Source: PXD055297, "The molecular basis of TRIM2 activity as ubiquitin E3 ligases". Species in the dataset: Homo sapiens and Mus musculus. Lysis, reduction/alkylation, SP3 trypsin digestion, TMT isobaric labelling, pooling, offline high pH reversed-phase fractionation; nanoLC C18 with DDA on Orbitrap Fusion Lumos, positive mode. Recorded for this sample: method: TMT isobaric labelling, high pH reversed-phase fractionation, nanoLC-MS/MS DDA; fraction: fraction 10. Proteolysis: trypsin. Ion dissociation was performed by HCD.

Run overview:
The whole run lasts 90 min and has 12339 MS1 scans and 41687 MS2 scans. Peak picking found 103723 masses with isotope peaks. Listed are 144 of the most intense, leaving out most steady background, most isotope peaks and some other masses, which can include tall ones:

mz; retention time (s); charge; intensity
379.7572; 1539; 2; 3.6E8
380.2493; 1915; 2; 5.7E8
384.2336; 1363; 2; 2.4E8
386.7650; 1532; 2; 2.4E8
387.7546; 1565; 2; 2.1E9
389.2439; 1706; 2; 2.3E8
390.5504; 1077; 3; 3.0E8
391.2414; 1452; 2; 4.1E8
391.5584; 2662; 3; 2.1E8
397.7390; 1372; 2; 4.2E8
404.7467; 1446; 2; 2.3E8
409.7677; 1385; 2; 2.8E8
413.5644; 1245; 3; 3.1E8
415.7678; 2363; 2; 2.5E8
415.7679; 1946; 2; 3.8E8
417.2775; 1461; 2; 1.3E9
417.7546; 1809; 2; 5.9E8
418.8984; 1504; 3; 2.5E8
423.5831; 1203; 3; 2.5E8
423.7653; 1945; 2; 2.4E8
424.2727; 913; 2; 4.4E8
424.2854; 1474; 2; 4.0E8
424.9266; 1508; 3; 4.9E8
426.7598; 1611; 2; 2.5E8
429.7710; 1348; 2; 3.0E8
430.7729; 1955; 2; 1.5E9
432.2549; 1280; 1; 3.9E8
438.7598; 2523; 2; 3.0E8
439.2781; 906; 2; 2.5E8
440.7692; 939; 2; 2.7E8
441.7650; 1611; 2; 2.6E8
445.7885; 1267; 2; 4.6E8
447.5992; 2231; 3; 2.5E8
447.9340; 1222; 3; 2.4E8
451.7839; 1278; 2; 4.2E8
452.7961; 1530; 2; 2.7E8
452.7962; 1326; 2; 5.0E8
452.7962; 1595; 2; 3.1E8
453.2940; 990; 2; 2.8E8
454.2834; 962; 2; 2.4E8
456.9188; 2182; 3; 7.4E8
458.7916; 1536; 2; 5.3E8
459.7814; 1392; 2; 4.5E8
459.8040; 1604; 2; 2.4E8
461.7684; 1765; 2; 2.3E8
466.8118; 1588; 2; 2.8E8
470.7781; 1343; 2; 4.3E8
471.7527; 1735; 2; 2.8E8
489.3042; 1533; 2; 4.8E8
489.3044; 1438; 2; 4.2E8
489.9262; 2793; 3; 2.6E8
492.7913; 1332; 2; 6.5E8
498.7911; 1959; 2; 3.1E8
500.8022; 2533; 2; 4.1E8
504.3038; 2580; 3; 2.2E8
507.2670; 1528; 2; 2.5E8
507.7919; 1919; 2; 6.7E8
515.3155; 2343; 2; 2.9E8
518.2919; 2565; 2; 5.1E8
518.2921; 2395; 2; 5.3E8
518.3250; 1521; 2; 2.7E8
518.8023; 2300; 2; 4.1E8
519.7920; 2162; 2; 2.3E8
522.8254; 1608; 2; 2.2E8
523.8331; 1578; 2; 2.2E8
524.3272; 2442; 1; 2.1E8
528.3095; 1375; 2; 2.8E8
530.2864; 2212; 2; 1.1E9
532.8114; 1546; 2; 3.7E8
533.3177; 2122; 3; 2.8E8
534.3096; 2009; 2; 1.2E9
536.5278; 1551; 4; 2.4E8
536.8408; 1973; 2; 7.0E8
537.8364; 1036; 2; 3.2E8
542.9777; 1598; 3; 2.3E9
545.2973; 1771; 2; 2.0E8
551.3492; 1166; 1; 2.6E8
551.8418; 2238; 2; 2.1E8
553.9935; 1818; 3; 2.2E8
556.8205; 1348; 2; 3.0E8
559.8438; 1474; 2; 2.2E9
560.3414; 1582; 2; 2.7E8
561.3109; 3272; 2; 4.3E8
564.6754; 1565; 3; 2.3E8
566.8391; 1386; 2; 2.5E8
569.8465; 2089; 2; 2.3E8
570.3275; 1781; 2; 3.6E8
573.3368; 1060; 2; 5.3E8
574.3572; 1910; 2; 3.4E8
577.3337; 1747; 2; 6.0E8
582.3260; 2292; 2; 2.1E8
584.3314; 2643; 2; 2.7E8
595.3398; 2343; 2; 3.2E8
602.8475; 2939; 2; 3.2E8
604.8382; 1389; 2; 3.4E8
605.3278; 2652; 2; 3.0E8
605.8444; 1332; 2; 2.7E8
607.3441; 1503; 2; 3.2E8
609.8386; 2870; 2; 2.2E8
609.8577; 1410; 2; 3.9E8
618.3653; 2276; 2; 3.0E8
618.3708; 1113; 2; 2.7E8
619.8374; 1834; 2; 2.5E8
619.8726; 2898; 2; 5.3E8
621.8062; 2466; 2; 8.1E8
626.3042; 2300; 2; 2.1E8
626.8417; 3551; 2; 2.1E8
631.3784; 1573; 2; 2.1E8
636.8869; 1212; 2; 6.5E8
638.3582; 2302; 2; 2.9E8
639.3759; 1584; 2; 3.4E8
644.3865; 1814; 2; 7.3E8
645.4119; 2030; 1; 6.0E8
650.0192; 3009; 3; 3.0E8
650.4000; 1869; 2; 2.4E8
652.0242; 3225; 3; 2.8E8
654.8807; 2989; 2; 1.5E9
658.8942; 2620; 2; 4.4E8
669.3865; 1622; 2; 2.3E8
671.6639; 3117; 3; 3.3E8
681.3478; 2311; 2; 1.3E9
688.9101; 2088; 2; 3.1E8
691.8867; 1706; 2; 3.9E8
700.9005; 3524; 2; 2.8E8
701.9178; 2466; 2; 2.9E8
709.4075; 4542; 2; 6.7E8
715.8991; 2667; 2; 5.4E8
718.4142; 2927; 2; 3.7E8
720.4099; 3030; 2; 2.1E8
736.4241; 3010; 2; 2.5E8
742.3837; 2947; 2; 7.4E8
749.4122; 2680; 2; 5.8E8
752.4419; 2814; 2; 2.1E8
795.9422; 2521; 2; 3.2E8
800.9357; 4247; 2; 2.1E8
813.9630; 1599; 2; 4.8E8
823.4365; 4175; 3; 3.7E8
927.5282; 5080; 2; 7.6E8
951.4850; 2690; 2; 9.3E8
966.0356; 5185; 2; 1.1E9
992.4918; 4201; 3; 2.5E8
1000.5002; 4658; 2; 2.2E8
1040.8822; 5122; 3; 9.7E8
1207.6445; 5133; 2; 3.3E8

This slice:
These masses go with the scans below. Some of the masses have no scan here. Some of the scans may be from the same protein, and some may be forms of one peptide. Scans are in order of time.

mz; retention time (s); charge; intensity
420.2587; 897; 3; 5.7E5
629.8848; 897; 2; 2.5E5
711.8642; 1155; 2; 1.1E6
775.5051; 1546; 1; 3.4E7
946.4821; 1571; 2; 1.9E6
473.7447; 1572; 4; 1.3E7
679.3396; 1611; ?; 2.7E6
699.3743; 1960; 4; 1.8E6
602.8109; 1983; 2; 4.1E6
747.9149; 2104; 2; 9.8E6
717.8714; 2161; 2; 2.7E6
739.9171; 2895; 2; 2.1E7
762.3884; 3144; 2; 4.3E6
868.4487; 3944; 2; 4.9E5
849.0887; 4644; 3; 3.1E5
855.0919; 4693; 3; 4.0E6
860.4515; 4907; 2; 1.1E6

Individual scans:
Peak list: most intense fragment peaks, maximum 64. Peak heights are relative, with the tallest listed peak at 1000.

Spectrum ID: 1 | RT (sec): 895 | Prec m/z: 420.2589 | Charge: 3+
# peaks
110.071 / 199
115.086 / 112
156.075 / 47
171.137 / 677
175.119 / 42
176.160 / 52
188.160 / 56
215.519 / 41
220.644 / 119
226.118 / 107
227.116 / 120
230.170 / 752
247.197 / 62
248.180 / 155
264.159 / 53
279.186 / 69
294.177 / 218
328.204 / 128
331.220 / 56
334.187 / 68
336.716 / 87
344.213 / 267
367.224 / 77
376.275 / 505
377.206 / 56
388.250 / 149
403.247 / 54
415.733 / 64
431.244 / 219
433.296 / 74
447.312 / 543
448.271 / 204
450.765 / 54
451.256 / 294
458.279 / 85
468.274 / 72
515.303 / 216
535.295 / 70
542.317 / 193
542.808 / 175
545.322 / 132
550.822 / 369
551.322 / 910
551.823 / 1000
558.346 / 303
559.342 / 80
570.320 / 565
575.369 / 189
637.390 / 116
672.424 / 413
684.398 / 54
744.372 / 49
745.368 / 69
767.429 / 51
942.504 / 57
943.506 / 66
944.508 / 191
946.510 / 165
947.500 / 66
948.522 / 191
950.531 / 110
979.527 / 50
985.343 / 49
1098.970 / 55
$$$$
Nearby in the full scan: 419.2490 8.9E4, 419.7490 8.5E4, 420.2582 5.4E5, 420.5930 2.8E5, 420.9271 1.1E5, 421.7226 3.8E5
Interpretation: [+229.1629]-NSRPQAK[+229.1629]
Estimated probability: 0.98
From: Coiled-coil domain-containing protein 9 (Ccdc9, Q8VC31)
Peak assignments:
intact tag 230.170
b3^2 294.177
y4-NH3^2 328.204
b4-NH3^2 334.187
y4^2 336.716
b1 344.213
y1 376.275
a2 403.247
b2 431.244
y2 447.312
y6^2 458.279
y3-NH3 558.346
b3-NH3 570.320
y3 575.369
y4 672.424
b4 684.398

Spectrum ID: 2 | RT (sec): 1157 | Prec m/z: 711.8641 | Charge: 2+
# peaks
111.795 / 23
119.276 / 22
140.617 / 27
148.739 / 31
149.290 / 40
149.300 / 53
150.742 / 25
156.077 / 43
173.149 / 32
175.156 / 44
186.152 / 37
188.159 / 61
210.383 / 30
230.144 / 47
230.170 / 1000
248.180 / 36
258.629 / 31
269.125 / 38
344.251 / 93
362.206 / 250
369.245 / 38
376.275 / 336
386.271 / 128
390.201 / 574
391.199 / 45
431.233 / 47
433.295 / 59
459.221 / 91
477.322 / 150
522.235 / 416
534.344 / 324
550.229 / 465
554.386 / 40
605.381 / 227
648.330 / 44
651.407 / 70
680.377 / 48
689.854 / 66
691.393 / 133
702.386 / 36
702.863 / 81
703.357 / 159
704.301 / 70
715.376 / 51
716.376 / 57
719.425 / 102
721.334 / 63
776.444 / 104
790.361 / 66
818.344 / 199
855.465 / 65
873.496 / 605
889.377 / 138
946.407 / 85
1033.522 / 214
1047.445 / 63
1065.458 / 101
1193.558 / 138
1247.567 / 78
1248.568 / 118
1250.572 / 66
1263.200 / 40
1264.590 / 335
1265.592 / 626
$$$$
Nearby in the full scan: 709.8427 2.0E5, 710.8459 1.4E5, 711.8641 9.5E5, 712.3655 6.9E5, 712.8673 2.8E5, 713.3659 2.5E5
Interpretation: [+229.1629]-C[+57.0215]C[+57.0215]PGNAGTK[+229.1629]
Estimated probability: 0.99
From: EKC/KEOPS complex subunit Lage3 (Lage3, Q9CR70)
Peak assignments:
intact tag 230.170
internal PGN 269.125
a1 362.206
y1 376.275
b1 390.201
y2 477.322
a2 522.235
y3 534.344
b2 550.229
y4 605.381
y5-NH3 702.386
prec-H2O^2 702.863
prec-NH3^2 703.357
b4 704.301
y5 719.425
y6 776.444
b5 818.344
y7 873.496
b6 889.377
b7 946.407
y8 1033.522
b8 1047.445

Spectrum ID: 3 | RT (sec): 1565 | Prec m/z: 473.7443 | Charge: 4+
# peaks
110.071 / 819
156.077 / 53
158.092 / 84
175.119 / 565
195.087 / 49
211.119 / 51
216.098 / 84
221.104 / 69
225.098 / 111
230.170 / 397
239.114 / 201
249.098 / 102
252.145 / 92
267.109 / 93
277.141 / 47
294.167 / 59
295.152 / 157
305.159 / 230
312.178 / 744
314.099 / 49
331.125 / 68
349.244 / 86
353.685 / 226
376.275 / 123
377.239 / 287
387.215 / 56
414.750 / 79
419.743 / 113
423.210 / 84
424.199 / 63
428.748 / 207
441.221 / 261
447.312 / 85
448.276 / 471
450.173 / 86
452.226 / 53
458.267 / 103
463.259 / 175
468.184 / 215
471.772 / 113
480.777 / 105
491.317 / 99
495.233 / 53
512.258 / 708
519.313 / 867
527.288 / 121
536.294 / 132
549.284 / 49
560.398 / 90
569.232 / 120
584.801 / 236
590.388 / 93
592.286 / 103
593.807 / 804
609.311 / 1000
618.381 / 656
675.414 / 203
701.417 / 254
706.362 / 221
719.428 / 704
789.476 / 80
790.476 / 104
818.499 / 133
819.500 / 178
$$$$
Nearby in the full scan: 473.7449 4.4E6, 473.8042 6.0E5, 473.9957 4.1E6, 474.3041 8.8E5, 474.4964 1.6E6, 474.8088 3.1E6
Interpretation: [+229.1629]-FAAVTHSQDPPAEHR
Estimated probability: 0.99
From: Major facilitator superfamily domain-containing protein 10 (Mfsd10, Q9D2V8)
Peak assignments:
imm H 110.071
y1-NH3 158.092
y1 175.119
internal TH-CO 211.119
internal SQ 216.098
internal TH-H2O 221.104
internal HS 225.098
intact tag 230.170
internal TH 239.114
internal EH-H2O 249.098
internal EH 267.109
y2-H2O 294.167
y2-NH3 295.152
y5^2 305.159
y2 312.178
internal SQD 331.125
a1 349.244
y6^2 353.685
b1 377.239
b6-H2O^2 419.743
y3-H2O 423.210
y3-NH3 424.199
b6^2 428.748
y3 441.221
b2 448.276
b7-H2O^2 463.259
internal HSQD 468.184
a3 491.317
y4-NH3 495.233
y4 512.258
b3 519.313
b8-H2O^2 527.288
b8^2 536.294
b9-H2O^2 584.801
a4 590.388
y5-NH3 592.286
b9^2 593.807
y5 609.311
b4 618.381
b5-H2O 701.417
y6 706.362
b5 719.428

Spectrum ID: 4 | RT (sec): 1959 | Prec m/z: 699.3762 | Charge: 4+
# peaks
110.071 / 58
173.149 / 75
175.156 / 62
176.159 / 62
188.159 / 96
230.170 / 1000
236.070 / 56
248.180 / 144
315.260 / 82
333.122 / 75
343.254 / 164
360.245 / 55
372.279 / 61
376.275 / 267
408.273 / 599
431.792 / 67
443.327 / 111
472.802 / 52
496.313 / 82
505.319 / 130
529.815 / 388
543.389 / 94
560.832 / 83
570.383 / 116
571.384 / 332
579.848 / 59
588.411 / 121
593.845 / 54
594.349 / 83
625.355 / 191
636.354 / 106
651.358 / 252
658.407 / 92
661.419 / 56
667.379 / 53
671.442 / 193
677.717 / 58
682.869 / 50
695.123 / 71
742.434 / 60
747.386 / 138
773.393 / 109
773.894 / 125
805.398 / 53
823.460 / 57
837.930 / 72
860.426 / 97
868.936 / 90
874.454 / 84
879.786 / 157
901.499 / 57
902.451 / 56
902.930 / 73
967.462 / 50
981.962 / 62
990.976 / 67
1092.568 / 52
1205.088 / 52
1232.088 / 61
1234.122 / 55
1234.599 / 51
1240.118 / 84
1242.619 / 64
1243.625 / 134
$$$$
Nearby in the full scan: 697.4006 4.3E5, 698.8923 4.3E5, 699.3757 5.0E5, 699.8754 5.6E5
Interpretation: [+229.1629]-LK[+229.1629]DQDQDEDEEEK[+229.1629]EK[+229.1629]
Estimated probability: 0.99
From: General transcription factor IIF subunit 1 (Gtf2f1, Q3THK3)
Peak assignments:
intact tag 230.170
a1 315.260
b1 343.254
y1 376.275
b3^2 408.273
y3^2 431.792
y4^2 496.313
y2 505.319
b5^2 529.815
y5^2 560.832
b6^2 593.845
y6^2 625.355
b7^2 651.358
y7^2 682.869
prec-NH3^4 695.123
y8^2 747.386
b9^2 773.393
b9^2+i 773.894
y10-NH3^2 860.426
y10^2 868.936
y12-NH3^2 981.962

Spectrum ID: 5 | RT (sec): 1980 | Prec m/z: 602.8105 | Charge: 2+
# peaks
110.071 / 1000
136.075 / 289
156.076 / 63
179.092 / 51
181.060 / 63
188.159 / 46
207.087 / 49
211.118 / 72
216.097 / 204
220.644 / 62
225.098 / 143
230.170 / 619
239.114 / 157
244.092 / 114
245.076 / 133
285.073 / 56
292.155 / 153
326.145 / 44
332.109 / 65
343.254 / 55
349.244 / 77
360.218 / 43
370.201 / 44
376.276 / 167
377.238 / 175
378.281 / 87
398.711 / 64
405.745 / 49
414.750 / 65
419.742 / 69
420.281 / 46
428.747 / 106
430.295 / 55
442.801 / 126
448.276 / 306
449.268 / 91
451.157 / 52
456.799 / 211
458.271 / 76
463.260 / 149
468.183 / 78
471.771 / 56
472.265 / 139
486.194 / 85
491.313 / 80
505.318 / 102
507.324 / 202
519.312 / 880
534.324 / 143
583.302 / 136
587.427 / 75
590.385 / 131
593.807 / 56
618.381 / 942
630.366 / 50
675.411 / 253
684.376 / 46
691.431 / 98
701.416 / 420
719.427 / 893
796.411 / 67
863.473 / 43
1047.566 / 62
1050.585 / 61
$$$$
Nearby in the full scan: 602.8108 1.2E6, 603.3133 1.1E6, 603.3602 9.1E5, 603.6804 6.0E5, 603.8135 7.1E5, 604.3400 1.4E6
Against scan 3, the neutral mass is about 687.34 Da lighter. Shared peaks include scan 3's b1, b2, b3, b4, b5 and b6^2.
Interpretation: [+229.1629]-FAAVTHSQD
Estimated probability: 0.99
From: Major facilitator superfamily domain-containing protein 10 (Mfsd10, Q9D2V8)
Peak assignments:
imm H 110.071
internal HS-H2O 207.087
internal TH-CO 211.118
internal SQ 216.097
internal HS 225.098
intact tag 230.170
internal TH 239.114
y2-H2O 244.092
y2-NH3 245.076
internal THS 326.145
y3-NH3 332.109
a1 349.244
b1 377.238
b6-H2O^2 419.742
a2 420.281
b6^2 428.747
b2 448.276
b7-H2O^2 463.260
y4-H2O 468.183
b7^2 472.265
y4 486.194
a3 491.313
b3 519.312
a4 590.385
prec-H2O^2 593.807
b4 618.381
a5 691.431
b5-H2O 701.416
b5 719.427

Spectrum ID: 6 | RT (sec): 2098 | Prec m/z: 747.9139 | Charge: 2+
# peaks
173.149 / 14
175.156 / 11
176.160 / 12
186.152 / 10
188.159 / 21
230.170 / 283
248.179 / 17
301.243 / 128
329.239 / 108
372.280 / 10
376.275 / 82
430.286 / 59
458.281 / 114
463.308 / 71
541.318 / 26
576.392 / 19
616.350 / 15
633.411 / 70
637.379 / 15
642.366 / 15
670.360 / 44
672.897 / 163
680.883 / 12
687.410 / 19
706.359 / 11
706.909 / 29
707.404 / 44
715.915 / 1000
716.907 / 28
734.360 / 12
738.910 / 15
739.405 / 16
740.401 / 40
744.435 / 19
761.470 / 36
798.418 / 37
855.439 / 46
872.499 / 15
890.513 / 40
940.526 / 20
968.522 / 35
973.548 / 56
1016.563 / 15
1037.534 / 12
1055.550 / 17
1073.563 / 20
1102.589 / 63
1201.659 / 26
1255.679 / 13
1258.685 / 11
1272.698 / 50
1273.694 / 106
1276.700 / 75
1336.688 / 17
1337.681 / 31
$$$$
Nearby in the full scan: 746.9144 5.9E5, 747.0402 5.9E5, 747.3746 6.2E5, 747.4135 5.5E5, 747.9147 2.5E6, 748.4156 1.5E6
Interpretation: [+229.1629]-VEM[+15.9949]EQGLSK[+229.1629]
Estimated probability: 0.99
From: Hexokinase-2 (Hk2, O08528)
Peak assignments:
intact tag 230.170
a1 301.243
b1 329.239
y1 376.275
a2 430.286
b2 458.281
y2 463.308
b3-CH4SO 541.318
y3 576.392
y4 633.411
b4-CH4SO 670.360
a4 706.359
prec-CH4SO^2 715.915
b4 734.360
prec-H2O^2 738.910
prec-NH3^2 739.405
y5 761.470
b5-CH4SO 798.418
b6-CH4SO 855.439
y6-H2O 872.499
y6 890.513
b7-CH4SO 968.522
y7-CH4SO 973.548
b8-CH4SO 1055.550
y8-CH4SO 1102.589

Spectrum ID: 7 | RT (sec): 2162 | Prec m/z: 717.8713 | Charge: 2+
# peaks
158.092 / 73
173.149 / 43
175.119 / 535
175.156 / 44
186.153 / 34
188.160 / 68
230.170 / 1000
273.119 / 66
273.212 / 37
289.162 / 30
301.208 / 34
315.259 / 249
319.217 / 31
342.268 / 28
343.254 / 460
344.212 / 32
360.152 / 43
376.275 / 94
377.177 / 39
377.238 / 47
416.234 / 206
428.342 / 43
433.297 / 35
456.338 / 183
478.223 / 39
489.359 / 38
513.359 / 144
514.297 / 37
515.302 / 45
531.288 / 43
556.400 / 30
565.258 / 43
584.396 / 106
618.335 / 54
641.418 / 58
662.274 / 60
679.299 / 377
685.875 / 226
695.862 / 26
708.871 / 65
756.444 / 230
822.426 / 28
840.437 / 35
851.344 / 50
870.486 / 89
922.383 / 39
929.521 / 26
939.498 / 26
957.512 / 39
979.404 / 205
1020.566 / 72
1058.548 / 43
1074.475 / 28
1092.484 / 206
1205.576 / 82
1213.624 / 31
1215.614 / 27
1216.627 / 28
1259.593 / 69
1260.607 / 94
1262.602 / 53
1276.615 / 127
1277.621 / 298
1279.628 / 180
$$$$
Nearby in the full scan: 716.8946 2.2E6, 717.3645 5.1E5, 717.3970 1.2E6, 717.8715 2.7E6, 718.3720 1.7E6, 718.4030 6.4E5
Interpretation: [+229.1629]-LLGAGDNSTSDR
Estimated probability: 0.99
From: Coiled-coil domain-containing protein 9 (Ccdc9, Q8VC31)
Peak assignments:
y1-NH3 158.092
y1 175.119
intact tag 230.170
y2-NH3 273.119
a1 315.259
b1 343.254
y3-NH3 360.152
y3 377.177
a2 428.342
b2 456.338
y4 478.223
b3 513.359
a4 556.400
y5 565.258
b4 584.396
b5 641.418
y6-NH3 662.274
y6 679.299
prec-H2O^2 708.871
b6 756.444
y8 851.344
b7 870.486
y9 922.383
a8 929.521
b8-H2O 939.498
b8 957.512
y10 979.404
y11-H2O 1074.475
y11 1092.484

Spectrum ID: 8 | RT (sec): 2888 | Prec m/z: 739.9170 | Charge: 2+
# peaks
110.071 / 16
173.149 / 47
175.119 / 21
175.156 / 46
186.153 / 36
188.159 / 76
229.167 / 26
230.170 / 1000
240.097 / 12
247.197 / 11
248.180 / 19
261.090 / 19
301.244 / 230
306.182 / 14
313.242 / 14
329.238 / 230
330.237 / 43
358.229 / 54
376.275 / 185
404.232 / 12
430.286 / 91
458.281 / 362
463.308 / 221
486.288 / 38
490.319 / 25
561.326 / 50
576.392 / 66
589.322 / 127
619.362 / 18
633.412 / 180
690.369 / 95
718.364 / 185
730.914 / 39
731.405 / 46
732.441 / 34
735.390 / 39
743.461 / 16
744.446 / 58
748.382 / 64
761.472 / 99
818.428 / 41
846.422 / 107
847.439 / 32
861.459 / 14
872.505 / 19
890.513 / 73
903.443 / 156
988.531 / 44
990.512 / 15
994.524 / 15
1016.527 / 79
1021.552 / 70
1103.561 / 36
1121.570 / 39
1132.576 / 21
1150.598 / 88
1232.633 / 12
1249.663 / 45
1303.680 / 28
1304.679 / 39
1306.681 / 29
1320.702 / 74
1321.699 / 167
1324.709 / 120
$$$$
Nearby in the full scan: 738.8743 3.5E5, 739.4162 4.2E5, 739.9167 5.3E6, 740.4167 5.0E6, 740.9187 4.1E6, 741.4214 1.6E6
Compared with scan 6, this peptide measures about 15.99 Da lighter. Shared peaks include that scan's b1, b2, y1, y2, y3, y4, y5 and y6. Shifted by that mass: that scan's b4 to 718.364.
Interpretation: [+229.1629]-VEMEQGLSK[+229.1629]
Estimated probability: 0.99
From: Hexokinase-2 (Hk2, O08528)
Peak assignments:
intact tag 230.170
internal EM 261.090
a1 301.244
b1 329.238
y1 376.275
a2 430.286
b2 458.281
y2 463.308
a3 561.326
y3 576.392
b3 589.322
y4 633.412
a4 690.369
b4 718.364
prec-H2O^2 730.914
prec-NH3^2 731.405
y5-H2O 743.461
y5-NH3 744.446
y5 761.472
a5 818.428
b5 846.422
y6-H2O 872.505
y6 890.513
b6 903.443
a7 988.531
b7 1016.527
y7 1021.552
b8 1103.561
y8-H2O 1132.576
y8 1150.598

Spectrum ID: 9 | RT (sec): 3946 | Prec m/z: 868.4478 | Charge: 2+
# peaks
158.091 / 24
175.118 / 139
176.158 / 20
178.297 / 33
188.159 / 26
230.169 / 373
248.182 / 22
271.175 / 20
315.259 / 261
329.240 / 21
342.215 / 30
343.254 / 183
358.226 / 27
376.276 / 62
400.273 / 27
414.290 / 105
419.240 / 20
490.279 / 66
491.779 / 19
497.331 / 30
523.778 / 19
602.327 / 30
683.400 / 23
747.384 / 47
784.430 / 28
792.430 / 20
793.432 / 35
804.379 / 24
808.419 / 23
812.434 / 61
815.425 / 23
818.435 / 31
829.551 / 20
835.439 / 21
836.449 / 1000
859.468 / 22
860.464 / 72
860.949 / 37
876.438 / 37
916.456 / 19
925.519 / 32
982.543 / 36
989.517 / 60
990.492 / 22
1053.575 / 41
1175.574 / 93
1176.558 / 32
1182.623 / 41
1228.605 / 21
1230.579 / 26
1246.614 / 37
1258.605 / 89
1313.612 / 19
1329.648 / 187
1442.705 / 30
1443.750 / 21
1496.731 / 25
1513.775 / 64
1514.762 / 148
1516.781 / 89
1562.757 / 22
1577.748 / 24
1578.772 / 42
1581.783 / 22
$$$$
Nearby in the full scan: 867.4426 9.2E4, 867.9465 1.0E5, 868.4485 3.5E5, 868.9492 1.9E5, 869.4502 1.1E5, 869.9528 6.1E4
Interpretation: [+229.1629]-IAM[+15.9949]GEEIGAEMALR
Estimated probability: 0.99
From: 26S proteasome non-ATPase regulatory subunit 2 (Psmd2, Q8VDM4)
Peak assignments:
y1-NH3 158.091
y1 175.118
intact tag 230.169
y2-NH3 271.175
a1 315.259
y3-NH3 342.215
b1 343.254
b2 414.290
y4 490.279
b3-CH4SO 497.331
b5 747.384
b6-CH4SO 812.434
prec-CH4SO^2 836.449
y8 860.464
b6 876.438
b7-CH4SO 925.519
b8-CH4SO 982.543
b7 989.517
b9-CH4SO 1053.575
y11 1175.574
b10-CH4SO 1182.623
b10-H2O 1228.605
b10 1246.614
y12-CH4SO 1258.605
y13-CH4SO 1329.648

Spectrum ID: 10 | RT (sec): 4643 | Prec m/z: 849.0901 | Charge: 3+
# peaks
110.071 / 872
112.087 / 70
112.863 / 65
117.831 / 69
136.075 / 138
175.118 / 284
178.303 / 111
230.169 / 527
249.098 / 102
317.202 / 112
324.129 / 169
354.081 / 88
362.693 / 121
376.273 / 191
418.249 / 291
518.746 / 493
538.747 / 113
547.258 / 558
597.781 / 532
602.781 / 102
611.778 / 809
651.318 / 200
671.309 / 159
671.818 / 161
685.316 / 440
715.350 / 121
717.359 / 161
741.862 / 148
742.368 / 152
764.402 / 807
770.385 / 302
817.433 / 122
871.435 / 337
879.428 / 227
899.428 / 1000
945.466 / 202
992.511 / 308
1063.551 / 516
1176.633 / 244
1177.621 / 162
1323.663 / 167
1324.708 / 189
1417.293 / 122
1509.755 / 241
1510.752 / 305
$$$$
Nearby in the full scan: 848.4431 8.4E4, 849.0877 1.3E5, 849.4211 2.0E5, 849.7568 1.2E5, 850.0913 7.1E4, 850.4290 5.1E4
Interpretation: [+229.1629]-STPD[-18.0106]GTEHGEFLALDLGGTNFR
Estimated probability: 0.55
Lower-ranked matches: [+229.1629]-STPDGT[-18.0106]EHGEFLALDLGGTNFR (confidence 0.30)
The site of the modification is ambiguous.
From: Hexokinase-2 (Hk2, O08528)
Peak assignments, assuming the first:
imm H 110.071
imm R-NH3 112.087
y1 175.118
intact tag 230.169
b1 317.202
internal EHG 324.129
b2 418.249
b8^2 518.746
b9^2 547.258
b10^2 611.778
y6 651.318
b11^2 685.316
y7 764.402
b6 770.385
a7 871.435
y8 879.428
b7 899.428
y9 992.511
y10 1063.551
y11 1176.633
y14 1509.755
y14+i 1510.752

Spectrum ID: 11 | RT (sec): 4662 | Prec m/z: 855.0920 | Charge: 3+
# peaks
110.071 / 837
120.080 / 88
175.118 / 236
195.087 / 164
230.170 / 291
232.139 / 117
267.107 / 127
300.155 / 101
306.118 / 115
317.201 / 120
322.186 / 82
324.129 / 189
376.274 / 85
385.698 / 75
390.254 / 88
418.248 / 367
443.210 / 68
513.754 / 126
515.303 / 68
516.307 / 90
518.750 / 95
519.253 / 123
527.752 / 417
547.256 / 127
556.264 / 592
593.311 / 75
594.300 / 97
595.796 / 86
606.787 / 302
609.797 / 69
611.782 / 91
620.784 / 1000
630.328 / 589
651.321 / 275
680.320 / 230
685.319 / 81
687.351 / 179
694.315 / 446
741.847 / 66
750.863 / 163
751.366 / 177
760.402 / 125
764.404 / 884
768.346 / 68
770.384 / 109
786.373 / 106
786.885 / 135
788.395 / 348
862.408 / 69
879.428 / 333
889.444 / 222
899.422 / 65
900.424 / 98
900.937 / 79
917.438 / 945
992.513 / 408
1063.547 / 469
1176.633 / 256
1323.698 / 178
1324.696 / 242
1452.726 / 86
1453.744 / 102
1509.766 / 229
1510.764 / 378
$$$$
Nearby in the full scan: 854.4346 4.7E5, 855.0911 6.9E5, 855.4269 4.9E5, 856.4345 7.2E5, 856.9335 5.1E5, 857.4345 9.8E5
Interpretation: [+229.1629]-STPDGTEHGEFLALDLGGTNFR
Estimated probability: 0.99
From: Hexokinase-2 (Hk2, O08528)
Peak assignments:
imm H 110.071
imm F 120.080
y1 175.118
internal HG 195.087
intact tag 230.170
internal EH 267.107
internal ALD 300.155
internal EHG-H2O 306.118
b1 317.201
y2 322.186
internal EHG 324.129
a2 390.254
b2 418.248
b3 515.303
b8-H2O^2 518.750
b8-H2O^2+i 519.253
b8^2 527.752
b9-H2O^2 547.256
b9^2 556.264
y5 594.300
b10-H2O^2 611.782
b10^2 620.784
b4 630.328
y6 651.321
b11-H2O^2 685.319
b5 687.351
b11^2 694.315
b12-H2O^2 741.847
b12^2 750.863
b12^2+i 751.366
a6 760.402
y7 764.404
b6-H2O 770.384
b13^2 786.373
b6 788.395
y8-NH3 862.408
y8 879.428
a7 889.444
b7-H2O 899.422
b15^2 900.424
b7 917.438
y9 992.513
y10 1063.547
y11 1176.633
y12 1323.698
y12+i 1324.696
y13 1452.726
y14 1509.766
y14+i 1510.764

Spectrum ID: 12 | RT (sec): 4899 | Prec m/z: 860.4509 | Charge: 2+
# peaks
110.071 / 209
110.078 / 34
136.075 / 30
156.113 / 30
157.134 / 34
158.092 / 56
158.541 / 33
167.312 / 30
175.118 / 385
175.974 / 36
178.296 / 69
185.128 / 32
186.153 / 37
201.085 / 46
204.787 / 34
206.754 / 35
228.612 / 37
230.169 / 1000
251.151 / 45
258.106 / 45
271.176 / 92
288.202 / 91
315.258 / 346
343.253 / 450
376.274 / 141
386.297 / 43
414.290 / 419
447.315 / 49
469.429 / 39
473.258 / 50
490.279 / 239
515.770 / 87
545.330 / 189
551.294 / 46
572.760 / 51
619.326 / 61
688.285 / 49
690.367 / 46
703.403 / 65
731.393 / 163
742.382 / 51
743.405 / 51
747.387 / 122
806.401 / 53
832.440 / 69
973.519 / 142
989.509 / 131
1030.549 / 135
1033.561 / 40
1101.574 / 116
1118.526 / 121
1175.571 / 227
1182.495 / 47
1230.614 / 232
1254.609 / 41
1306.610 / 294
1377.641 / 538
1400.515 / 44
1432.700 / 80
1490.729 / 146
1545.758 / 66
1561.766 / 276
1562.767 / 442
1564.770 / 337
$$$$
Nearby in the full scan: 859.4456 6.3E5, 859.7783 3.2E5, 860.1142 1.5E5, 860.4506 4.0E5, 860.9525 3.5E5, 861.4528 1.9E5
Relative to scan 9, this peptide measures about 15.99 Da lighter. The peaks in common include that scan's b1, b2, y1, y4 and y11. Moved by the same mass: scan 9's b5 to 731.393, b7 to 973.519, b10 to 1230.614.
Interpretation: [+229.1629]-IAMGEEIGAEMALR
Estimated probability: 0.99
From: 26S proteasome non-ATPase regulatory subunit 2 (Psmd2, Q8VDM4)
Peak assignments:
internal AL-CO 157.134
y1-NH3 158.092
y1 175.118
internal AL 185.128
internal AE 201.085
intact tag 230.169
internal GAE 258.106
y2-NH3 271.176
y2 288.202
a1 315.258
b1 343.253
a2 386.297
b2 414.290
y4-NH3 473.258
y4 490.279
b3 545.330
y5 619.326
y6 690.367
a5 703.403
b5 731.393
y7 747.387
b7 973.519
y9 989.509
b8 1030.549
b9 1101.574
y11 1175.571
b10 1230.614
y12 1306.610
y13 1377.641
b12 1432.700

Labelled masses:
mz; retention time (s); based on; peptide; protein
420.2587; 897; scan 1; [+229.1629]-NSRPQAK[+229.1629]; Ccdc9
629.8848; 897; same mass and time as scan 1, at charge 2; [+229.1629]-NSRPQAK[+229.1629]; Ccdc9
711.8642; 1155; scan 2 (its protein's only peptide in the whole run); [+229.1629]-C[+57.0215]C[+57.0215]PGNAGTK[+229.1629]; Lage3 (rests on one peptide)
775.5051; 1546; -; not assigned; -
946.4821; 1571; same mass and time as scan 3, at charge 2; [+229.1629]-FAAVTHSQDPPAEHR; Mfsd10
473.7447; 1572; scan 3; [+229.1629]-FAAVTHSQDPPAEHR; Mfsd10
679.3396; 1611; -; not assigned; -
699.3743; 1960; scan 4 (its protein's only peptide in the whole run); [+229.1629]-LK[+229.1629]DQDQDEDEEEK[+229.1629]EK[+229.1629]; Gtf2f1 (rests on one peptide)
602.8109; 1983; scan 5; [+229.1629]-FAAVTHSQD; Mfsd10
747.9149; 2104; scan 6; [+229.1629]-VEM[+15.9949]EQGLSK[+229.1629]; Hk2
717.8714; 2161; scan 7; [+229.1629]-LLGAGDNSTSDR; Ccdc9
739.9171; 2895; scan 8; [+229.1629]-VEMEQGLSK[+229.1629]; Hk2
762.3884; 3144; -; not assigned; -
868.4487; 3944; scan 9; [+229.1629]-IAM[+15.9949]GEEIGAEMALR; Psmd2
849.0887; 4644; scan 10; [+229.1629]-STPD[-18.0106]GTEHGEFLALDLGGTNFR (site uncertain); Hk2
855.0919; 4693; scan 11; [+229.1629]-STPDGTEHGEFLALDLGGTNFR; Hk2
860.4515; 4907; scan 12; [+229.1629]-IAMGEEIGAEMALR; Psmd2

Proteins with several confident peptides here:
- Scans 1 and 7: 2 peptides of Coiled-coil domain-containing protein 9 (Ccdc9, Q8VC31). These scans cover residues 138-149 and 347-353 of its 543 residues.
- Scans 3 and 5: 2 peptides of Major facilitator superfamily domain-containing protein 10 (Mfsd10, Q9D2V8). These scans cover residues 255-269 of its 456 residues.
- Scans 6, 8, 10 and 11: 2 peptides of Hexokinase-2 (Hk2, O08528). These scans cover residues 70-91 and 493-501 of its 917 residues.